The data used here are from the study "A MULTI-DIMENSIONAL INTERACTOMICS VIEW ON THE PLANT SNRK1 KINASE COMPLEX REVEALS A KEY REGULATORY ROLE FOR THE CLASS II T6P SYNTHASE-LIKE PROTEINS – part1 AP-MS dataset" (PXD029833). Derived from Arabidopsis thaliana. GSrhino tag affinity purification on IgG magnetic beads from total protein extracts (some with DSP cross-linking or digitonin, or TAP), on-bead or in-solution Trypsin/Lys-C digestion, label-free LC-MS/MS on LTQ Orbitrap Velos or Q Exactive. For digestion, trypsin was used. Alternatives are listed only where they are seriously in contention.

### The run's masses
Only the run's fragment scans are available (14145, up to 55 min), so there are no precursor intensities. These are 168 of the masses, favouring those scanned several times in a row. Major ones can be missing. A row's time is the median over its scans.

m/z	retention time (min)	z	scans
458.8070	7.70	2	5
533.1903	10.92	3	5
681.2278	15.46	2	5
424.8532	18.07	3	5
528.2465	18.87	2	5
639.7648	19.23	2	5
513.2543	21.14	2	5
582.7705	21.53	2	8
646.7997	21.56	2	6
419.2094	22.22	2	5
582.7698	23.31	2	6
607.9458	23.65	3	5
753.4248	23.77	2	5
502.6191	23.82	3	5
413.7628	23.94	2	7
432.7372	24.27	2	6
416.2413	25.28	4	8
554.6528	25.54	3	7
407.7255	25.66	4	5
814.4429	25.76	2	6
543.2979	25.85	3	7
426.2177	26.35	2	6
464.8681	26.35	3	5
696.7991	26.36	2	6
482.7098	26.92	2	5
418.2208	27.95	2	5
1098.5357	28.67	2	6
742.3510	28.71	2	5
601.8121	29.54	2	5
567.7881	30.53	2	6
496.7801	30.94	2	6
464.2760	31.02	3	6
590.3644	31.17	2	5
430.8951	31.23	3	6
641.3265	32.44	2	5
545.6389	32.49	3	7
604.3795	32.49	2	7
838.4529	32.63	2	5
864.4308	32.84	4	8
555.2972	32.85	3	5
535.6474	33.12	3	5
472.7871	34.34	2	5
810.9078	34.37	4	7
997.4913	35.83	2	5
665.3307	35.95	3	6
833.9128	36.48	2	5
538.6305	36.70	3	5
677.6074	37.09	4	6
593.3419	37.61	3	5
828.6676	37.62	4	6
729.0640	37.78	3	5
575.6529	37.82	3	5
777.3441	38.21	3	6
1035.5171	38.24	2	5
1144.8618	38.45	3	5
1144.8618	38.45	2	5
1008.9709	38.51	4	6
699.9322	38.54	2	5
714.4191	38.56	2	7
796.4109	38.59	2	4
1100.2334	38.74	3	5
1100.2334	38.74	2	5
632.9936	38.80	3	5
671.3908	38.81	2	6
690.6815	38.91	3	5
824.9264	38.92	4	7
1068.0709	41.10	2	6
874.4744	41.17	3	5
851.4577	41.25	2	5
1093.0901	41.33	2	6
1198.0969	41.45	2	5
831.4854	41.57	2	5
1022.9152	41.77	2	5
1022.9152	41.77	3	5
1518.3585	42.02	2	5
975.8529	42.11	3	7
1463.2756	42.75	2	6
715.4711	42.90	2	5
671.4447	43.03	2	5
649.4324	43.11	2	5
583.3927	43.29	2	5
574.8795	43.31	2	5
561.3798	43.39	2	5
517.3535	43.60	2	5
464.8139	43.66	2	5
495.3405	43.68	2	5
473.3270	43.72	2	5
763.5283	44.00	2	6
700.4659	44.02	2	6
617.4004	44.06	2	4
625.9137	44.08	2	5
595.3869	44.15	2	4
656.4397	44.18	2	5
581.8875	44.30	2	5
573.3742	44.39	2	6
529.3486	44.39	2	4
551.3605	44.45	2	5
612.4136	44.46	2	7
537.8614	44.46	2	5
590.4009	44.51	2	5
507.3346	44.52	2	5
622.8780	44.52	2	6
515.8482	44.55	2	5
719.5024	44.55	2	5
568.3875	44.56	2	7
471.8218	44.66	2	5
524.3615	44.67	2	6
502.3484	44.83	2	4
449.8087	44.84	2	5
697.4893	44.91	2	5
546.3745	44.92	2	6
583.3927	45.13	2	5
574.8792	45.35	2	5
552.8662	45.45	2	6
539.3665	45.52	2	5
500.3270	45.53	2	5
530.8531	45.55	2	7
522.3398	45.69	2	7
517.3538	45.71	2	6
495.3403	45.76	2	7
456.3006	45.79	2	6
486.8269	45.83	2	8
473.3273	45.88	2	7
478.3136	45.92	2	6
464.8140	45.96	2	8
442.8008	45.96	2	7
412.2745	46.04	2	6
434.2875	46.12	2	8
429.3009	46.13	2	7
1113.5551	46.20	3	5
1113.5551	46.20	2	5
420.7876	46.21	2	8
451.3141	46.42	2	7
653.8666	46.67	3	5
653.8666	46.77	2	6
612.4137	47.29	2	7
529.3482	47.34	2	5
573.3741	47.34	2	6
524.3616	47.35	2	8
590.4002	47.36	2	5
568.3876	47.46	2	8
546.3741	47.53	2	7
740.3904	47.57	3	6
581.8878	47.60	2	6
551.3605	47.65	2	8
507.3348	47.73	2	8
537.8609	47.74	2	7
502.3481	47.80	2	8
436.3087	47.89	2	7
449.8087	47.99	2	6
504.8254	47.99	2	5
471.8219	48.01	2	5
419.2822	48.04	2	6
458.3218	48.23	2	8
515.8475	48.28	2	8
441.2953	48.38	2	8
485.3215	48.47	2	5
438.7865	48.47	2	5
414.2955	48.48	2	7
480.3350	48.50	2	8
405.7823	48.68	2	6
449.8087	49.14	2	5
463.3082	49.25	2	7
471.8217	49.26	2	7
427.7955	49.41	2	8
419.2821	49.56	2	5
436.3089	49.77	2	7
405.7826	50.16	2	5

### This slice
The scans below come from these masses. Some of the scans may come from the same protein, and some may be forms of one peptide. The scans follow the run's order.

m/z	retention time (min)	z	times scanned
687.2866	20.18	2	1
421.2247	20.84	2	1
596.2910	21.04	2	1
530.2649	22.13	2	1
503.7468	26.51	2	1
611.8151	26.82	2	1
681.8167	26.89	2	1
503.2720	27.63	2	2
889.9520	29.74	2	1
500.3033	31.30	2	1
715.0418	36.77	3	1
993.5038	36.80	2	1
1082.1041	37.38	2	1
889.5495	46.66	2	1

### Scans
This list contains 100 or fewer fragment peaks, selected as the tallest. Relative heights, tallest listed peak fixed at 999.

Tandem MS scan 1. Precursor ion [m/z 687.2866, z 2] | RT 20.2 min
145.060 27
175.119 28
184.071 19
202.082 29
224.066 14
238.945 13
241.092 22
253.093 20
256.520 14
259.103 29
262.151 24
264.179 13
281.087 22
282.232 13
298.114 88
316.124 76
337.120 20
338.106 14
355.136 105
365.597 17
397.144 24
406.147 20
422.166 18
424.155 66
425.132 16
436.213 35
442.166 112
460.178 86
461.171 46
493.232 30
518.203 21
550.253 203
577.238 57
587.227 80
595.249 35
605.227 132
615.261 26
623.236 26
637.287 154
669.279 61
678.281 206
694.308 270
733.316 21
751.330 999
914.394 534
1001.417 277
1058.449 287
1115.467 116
Fragment matches:
145.060 b2
175.119 y1
184.071 b3-H2O
202.082 b3
241.092 b4-H2O
259.103 b4
262.151 y2
298.114 b5-H2O
316.124 b5
355.136 b6-H2O
436.213 y4
442.166 b7-H2O
460.178 b7
493.232 y5
550.253 y6
595.249 a8
605.227 b8-H2O
615.261 y15^2+
623.236 b8
637.287 y7
678.281 p-H2O^2+
694.308 y8
733.316 y9-H2O
751.330 y9
914.394 y10
1001.417 y11
1058.449 y12
1115.467 y13
Proposed sequence: SGGGGGSYGGSGGSSSR, firm
Protein: DEAD-box ATP-dependent RNA helicase 9, mitochondrial (RH9, Q9LUW6)

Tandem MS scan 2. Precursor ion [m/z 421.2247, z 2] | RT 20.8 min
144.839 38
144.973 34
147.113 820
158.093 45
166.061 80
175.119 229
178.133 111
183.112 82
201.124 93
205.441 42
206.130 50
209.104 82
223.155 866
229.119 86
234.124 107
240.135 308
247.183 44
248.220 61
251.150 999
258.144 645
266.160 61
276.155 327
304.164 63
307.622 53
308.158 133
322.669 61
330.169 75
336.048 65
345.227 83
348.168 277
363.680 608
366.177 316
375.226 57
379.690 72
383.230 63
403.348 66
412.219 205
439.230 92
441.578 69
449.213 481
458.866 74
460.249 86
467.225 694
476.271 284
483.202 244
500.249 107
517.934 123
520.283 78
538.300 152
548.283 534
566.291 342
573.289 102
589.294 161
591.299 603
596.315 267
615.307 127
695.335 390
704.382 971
Fragment matches:
147.113 y1
183.112 TV-H2O internal
201.124 TV internal
223.155 a2
229.119 LD internal
251.150 b2
258.144 y2-H2O
276.155 y2
348.168 b6^2+
366.177 b3
375.226 y3
412.219 p-H2O^2+
439.230 a4
449.213 b4-H2O
467.225 b4
476.271 y4
538.300 a5
548.283 b5-H2O
566.291 b5
573.289 y5-H2O
591.299 y5
695.335 b6
704.382 y6
Proposed sequence: HLDTVEK, firm
Protein: FIP1[V]-like protein (FIPS5, F4KDH9)

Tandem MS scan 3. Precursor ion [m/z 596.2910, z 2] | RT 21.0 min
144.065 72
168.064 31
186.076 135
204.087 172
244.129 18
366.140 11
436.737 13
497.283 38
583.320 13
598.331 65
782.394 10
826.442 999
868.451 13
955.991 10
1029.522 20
Fragment matches: nothing assigned
Proposed sequence: no peptide assigned

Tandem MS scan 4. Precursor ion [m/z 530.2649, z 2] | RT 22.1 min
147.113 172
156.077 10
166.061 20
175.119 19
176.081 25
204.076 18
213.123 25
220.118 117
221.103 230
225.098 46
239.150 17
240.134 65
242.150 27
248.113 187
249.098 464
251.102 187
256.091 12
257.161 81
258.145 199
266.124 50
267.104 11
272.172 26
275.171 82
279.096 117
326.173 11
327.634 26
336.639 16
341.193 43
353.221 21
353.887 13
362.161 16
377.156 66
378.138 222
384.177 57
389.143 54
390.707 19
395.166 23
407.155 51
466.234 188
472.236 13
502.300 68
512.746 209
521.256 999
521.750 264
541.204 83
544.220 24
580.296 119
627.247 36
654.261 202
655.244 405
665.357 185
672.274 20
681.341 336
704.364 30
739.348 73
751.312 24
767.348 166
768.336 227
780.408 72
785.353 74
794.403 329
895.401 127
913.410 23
Fragment matches:
147.113 y1
242.150 LQ internal
248.113 b2-H2O
249.098 b2-NH3
257.161 y2-H2O
258.145 y2-NH3
266.124 b2
275.171 y2
327.634 b5-H2O^2+
336.639 b5^2+
377.156 b3-H2O
378.138 b3-NH3
384.177 b6-H2O^2+
389.143 EYN-H2O internal
395.166 b3
407.155 EYN internal
466.234 y7^2+
502.300 y4
521.256 p-H2O^2+
521.750 p-NH3^2+
541.204 b4-NH3
654.261 b5-H2O
655.244 b5-NH3
665.357 y5
672.274 b5
767.348 b6-H2O
768.336 b6-NH3
785.353 b6
794.403 y6
895.401 b7-H2O
913.410 b7
Proposed sequence: QHEYNLQK, firm
Protein: At2g45860 (At2g45860, O80833)

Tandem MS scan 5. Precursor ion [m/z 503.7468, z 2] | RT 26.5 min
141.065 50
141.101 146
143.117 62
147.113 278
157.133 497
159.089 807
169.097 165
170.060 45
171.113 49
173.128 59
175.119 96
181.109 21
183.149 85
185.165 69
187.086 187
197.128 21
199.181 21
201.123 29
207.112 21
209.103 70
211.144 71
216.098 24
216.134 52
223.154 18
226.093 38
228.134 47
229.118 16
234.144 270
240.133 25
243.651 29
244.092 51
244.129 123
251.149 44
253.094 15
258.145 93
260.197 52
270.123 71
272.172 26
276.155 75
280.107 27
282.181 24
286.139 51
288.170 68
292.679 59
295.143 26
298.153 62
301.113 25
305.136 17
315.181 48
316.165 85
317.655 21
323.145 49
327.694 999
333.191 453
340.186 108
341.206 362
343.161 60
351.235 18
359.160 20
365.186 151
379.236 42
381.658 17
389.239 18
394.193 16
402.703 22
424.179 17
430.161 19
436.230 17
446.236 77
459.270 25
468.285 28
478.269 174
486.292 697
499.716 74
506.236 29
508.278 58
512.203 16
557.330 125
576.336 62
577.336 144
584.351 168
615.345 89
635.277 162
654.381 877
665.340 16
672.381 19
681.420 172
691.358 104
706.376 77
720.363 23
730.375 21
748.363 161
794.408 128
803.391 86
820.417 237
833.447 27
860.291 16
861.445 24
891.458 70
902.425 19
Fragment matches:
147.113 y1
216.134 y2-H2O
234.144 y2
301.113 b3
365.186 y3
430.161 b4
446.236 y8^2+
478.269 y4
512.203 b5-NH3
577.336 y5
706.376 y6
803.391 y7-NH3
820.417 y7
891.458 y8
Proposed sequence: DANEVLMSK, firm
Protein: Twinkle homolog protein, chloroplastic/mitochondrial (At1g30680, B5X582) (or a close relative)

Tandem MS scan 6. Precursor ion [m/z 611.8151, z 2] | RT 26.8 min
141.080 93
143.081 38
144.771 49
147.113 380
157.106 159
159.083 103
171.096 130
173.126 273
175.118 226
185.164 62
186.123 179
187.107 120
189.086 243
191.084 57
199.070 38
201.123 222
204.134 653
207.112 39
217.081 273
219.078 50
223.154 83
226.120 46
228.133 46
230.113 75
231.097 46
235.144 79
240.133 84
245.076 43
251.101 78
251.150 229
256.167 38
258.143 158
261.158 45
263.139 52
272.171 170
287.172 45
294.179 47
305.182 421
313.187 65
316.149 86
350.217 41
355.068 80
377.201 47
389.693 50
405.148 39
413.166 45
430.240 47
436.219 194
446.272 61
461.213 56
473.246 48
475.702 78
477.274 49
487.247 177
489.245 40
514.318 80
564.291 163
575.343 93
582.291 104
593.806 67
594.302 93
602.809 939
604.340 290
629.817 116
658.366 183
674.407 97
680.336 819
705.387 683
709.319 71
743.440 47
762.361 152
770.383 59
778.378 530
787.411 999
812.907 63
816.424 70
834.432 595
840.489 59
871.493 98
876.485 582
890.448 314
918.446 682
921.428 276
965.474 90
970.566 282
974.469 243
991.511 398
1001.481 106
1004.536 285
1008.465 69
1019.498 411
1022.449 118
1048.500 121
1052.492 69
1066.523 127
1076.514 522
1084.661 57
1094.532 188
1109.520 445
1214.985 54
Fragment matches:
147.113 y1
186.123 y2-H2O
187.107 y2-NH3
204.134 y2
240.133 LSG-H2O internal
258.143 LSG internal
287.172 y3-H2O
305.182 y3
436.219 y4
514.318 b4
602.809 p-H2O^2+
658.366 b6
709.319 y7
770.383 b7-NH3
787.411 b7
918.446 b8
1001.481 b9-H2O
1019.498 b9
1066.523 y10
1076.514 b10
Proposed sequence: RPFLSGEMTGK, firm
Protein: Pumilio homolog 23 (APUM23, Q9C552)

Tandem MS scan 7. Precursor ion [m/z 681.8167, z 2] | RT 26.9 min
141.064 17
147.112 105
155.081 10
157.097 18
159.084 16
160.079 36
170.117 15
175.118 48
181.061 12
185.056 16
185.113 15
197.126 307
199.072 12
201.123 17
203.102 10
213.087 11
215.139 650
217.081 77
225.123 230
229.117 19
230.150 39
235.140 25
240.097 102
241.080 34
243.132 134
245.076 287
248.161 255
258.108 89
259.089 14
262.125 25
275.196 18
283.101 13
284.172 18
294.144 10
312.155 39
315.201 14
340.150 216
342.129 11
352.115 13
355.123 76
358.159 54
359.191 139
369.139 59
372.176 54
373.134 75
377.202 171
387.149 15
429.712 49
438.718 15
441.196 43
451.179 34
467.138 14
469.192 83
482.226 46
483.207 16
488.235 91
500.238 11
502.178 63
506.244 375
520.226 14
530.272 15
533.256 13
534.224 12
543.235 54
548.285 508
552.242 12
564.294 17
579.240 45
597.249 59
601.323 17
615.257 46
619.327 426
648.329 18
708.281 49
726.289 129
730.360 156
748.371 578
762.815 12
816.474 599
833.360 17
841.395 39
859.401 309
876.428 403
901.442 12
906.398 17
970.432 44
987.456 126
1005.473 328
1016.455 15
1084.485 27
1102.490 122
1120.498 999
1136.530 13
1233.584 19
Fragment matches:
147.112 y1
201.123 LD-CO internal
215.139 a2
217.081 DE-CO internal
225.123 b2-H2O
229.117 LD internal
230.150 y2-H2O
240.097 EQ-H2O internal
243.132 b2
245.076 DE internal
248.161 y2
258.108 EQ internal
340.150 b3-H2O
355.123 DEQ-H2O internal
358.159 b3
359.191 y3-H2O
369.139 EQE-H2O internal
372.176 ELE internal
373.134 DEQ internal
377.202 y3
387.149 EQE internal
429.712 y7-H2O^2+
438.718 y7^2+
469.192 b4-H2O
488.235 y4-H2O
502.178 DEQE internal
506.244 y4
552.242 y9-NH3^2+
597.249 b5-H2O
601.323 y5-H2O
615.257 b5
619.327 y5
726.289 b6-H2O
730.360 y6-H2O
748.371 y6
859.401 y7-NH3
876.428 y7
987.456 y8-H2O
1005.473 y8
1102.490 y9-H2O
1120.498 y9
1233.584 y10
Proposed sequence: ELDEQELEETK, firm
Protein: Transcription initiation factor TFIID subunit 15 (TAF15, Q9AST1)

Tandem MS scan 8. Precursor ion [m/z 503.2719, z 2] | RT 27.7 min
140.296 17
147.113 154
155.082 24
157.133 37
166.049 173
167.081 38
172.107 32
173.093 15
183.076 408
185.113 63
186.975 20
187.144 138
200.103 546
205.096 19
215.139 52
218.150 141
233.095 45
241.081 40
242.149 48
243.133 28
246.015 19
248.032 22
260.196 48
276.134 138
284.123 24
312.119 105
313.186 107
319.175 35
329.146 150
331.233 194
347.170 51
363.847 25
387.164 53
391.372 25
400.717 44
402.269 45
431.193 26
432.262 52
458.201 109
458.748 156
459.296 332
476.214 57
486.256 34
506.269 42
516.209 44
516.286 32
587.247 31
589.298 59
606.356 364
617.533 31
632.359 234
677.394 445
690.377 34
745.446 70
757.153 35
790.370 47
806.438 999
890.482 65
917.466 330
Fragment matches:
147.113 y1
172.107 a2
183.076 b2-NH3
200.103 b2
205.096 FG internal
218.150 y2
242.149 GAL internal
276.134 AFG internal
312.119 b3-NH3
313.186 GALA internal
329.146 b3
331.233 y3
347.170 AFGA internal
402.269 y4
458.748 y9-H2O^2+
459.296 y5
476.214 QEAF internal
587.247 b6-NH3
606.356 y6
677.394 y7
806.438 y8
917.466 y9-NH3
Proposed sequence: AQEAFGALAK, firm
Protein: Chaperone DnaJ-domain superfamily protein (At5g22080, Q9C580)

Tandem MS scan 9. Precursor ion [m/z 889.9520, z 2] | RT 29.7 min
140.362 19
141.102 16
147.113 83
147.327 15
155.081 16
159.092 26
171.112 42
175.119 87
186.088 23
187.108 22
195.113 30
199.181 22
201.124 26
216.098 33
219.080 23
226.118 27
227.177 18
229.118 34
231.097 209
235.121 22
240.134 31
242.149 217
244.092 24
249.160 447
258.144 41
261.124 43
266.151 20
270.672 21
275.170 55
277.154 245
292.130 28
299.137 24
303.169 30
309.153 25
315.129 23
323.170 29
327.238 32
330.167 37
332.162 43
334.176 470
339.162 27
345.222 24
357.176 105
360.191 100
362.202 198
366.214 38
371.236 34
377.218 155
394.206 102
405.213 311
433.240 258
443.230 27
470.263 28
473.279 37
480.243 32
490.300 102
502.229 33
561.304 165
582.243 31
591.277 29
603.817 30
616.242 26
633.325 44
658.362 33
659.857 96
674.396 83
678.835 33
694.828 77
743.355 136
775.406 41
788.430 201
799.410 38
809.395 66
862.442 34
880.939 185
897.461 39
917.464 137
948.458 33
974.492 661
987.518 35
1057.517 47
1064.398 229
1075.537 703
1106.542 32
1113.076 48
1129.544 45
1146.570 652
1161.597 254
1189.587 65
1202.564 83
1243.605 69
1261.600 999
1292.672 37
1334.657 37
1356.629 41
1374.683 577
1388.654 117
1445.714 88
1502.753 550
Fragment matches:
147.113 y1
171.112 LG internal
201.124 LD-CO internal
216.098 SQ internal
229.118 LD internal
242.149 LQ internal
244.092 EN internal
249.160 a2
258.144 y2-NH3
275.170 y2
277.154 b2
334.176 b3
357.176 ENL internal
362.202 y3
377.218 a4
405.213 b4
433.240 y4
561.304 y5
633.325 b6
674.396 y6
678.835 y13-H2O^2+
743.355 y15-NH3^2+
788.430 y7
799.410 y16-H2O^2+
862.442 b9
880.939 p-H2O^2+
917.464 y8
974.492 y9
1057.517 y10-H2O
1075.537 y10
1129.544 y11-NH3
1146.570 y11
1243.605 y12-H2O
1261.600 y12
1374.683 y13
1445.714 y14
1502.753 y15
Proposed sequence: YLGALDATGENLQASQK, firm
Protein: SEC-C motif protein (At3g04950, Q681W7)

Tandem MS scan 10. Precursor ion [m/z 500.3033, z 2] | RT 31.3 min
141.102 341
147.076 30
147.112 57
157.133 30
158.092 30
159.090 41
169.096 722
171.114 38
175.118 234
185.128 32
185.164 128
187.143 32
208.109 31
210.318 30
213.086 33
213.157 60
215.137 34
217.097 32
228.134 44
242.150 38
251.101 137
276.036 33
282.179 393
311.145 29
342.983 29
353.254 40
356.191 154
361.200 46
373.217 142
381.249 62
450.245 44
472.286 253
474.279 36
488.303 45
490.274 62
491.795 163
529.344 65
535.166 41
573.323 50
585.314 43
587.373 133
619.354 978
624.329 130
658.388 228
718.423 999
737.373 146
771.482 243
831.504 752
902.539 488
Fragment matches:
141.102 a2
157.133 AI-CO internal
158.092 y1-NH3
169.096 b2
175.118 y1
185.128 AI internal
185.164 IV-CO internal
213.157 IV internal
228.134 y4-NH3^2+
282.179 b3
353.254 a4
356.191 y3-NH3
373.217 y3
381.249 b4
472.286 y4
619.354 y5
718.423 y6
831.504 y7
902.539 y8
Proposed sequence: PAIVFVPTR, firm
Protein: DExH-box ATP-dependent RNA helicase DExH12 (BRR2A, Q9SYP1) (or a close relative)

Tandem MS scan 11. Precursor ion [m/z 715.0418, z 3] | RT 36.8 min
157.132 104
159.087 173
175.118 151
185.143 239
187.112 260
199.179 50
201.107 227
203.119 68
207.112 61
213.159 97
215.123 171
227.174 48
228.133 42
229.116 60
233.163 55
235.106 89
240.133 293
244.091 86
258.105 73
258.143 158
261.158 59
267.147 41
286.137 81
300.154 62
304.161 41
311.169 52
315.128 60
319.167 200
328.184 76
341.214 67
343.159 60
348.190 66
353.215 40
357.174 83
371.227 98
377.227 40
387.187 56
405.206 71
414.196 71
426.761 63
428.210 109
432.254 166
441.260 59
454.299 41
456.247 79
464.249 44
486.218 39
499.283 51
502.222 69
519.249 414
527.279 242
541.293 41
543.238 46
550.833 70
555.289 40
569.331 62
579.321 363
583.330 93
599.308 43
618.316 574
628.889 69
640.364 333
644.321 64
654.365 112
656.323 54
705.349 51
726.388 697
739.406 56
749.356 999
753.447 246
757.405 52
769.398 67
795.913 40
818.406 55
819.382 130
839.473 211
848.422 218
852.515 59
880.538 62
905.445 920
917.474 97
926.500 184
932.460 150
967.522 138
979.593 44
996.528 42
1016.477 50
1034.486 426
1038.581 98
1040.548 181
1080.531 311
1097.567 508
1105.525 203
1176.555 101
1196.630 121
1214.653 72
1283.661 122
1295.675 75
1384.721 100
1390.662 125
Fragment matches:
157.132 a2
175.118 y1
199.179 LI-CO internal
213.159 VL internal
227.174 LI internal
228.133 GAV internal
244.091 ADG internal
258.105 DAA internal
286.137 VDA internal
300.154 b3
304.161 y2
315.128 ADGA internal
328.184 IVD internal
341.214 GAVL internal
343.159 DGAV internal
357.174 b4
405.206 y3
428.210 b5
499.283 a6
502.222 y4-NH3
519.249 y4
527.279 b6
618.316 y5
640.364 b7
749.356 y6
753.447 b8
848.422 y7
852.515 b9
905.445 y8
1016.477 y9-H2O
1034.486 y9
1038.581 b11
1105.525 y10
1176.555 y11
1295.675 b14
1390.662 y13
Proposed sequence: LADGAVLIVDAAEGVMVNTER, firm
Protein: 110 kDa U5 small nuclear ribonucleoprotein component CLO (CLO, Q9LNC5)

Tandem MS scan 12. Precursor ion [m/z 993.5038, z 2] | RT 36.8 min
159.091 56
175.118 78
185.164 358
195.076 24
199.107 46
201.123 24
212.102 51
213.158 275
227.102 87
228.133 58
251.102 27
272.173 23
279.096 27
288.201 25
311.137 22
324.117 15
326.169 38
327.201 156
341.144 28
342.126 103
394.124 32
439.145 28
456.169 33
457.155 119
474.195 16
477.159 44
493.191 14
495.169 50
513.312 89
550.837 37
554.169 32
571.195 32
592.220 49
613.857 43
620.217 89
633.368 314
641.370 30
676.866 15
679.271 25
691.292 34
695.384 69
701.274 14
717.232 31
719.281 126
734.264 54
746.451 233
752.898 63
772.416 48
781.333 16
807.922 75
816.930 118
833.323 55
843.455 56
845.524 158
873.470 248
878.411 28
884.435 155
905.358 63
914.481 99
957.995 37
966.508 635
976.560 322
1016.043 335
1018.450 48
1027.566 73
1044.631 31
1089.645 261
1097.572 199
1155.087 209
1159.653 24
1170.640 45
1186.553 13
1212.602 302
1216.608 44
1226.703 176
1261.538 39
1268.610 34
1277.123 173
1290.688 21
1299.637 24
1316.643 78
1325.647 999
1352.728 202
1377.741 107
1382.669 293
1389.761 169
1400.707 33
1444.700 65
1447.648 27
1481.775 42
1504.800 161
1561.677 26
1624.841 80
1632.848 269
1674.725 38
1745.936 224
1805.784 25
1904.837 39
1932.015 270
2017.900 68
Fragment matches:
251.102 a2
279.096 b2
394.124 b3
477.159 b4-H2O
495.169 b4
1044.631 y10
1159.653 y11
1290.688 y12
1377.741 y13
Proposed sequence: DYDTISMDGPFITVGLLK selected as M+1, fair
Protein: E3 ubiquitin ligase PARAQUAT TOLERANCE 3 (PQT3, F4JP52), if the peptide is right

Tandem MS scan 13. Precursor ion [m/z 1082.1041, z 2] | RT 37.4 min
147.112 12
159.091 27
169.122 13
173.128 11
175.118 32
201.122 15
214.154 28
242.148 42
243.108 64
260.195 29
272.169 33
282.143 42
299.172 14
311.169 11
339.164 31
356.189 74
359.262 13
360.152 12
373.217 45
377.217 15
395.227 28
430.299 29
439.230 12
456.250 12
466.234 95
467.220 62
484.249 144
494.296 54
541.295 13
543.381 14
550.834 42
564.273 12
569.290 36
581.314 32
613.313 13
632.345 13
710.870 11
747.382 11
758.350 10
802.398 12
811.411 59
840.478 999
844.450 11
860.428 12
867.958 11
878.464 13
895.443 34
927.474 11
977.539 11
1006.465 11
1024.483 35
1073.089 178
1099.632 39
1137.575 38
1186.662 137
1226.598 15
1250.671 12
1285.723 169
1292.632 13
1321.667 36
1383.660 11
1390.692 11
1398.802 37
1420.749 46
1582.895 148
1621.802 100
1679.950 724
Fragment matches:
147.112 y1
173.128 SI-CO internal
201.122 SI internal
214.154 a2
242.148 b2
243.108 GGQ internal
260.195 y2
282.143 b3-NH3
299.172 b3
339.164 b4-NH3
356.189 b4
359.262 y3
395.227 PPSI internal
430.299 y4
456.250 a5
466.234 b5-H2O
467.220 b5-NH3
484.249 b5
494.296 PPSIV internal
541.295 PSIVSG internal
543.381 y5
564.273 b6-NH3
747.382 b8-H2O
840.478 y17^2+
878.464 b9
977.539 b10
1073.089 p-H2O^2+
1099.632 y11
1186.662 y12
1285.723 y13
1398.802 y14
1582.895 y16
1679.950 y17
Proposed sequence: QLGGQPPSIVSGAADEILAVLK, firm
Protein: DExH-box ATP-dependent RNA helicase DExH12 (BRR2A, Q9SYP1)

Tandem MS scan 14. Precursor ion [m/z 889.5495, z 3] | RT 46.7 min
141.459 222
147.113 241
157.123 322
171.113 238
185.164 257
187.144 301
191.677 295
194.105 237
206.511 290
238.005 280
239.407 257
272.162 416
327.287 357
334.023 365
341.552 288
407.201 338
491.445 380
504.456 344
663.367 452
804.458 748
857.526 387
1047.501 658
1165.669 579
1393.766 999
Fragment matches: nothing assigned
Proposed sequence: none found

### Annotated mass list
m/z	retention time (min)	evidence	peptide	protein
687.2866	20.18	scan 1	SGGGGGSYGGSGGSSSR	RH9
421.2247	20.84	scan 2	HLDTVEK	FIPS5
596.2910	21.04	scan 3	unknown	-
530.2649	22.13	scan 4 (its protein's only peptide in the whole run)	QHEYNLQK	At2g45860 (O80833) (rests on one peptide)
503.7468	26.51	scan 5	DANEVLMSK	At1g30680 (or a close relative)
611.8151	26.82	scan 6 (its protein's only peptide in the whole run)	RPFLSGEMTGK	APUM23 (rests on one peptide)
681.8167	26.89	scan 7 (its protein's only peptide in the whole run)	ELDEQELEETK	TAF15 (rests on one peptide)
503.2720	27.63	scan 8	AQEAFGALAK	Chaperone DnaJ-domain superfamily protein (Q9C580)
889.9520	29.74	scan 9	YLGALDATGENLQASQK	SEC-C motif protein (Q681W7)
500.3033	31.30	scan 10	PAIVFVPTR	BRR2A (or a close relative)
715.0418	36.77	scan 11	LADGAVLIVDAAEGVMVNTER	CLO
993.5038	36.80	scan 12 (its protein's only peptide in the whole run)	DYDTISMDGPFITVGLLK selected as M+1 (uncertain)	PQT3, if the peptide is right (rests on one peptide)
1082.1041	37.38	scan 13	QLGGQPPSIVSGAADEILAVLK	BRR2A
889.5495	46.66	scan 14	unknown	-

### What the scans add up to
- Scans 10 and 13: 2 peptides of DExH-box ATP-dependent RNA helicase DExH12 (BRR2A, Q9SYP1). These scans cover residues 131-152 and 1584-1592 of its 2171 residues. 1 of the peptides could also come from a close relative.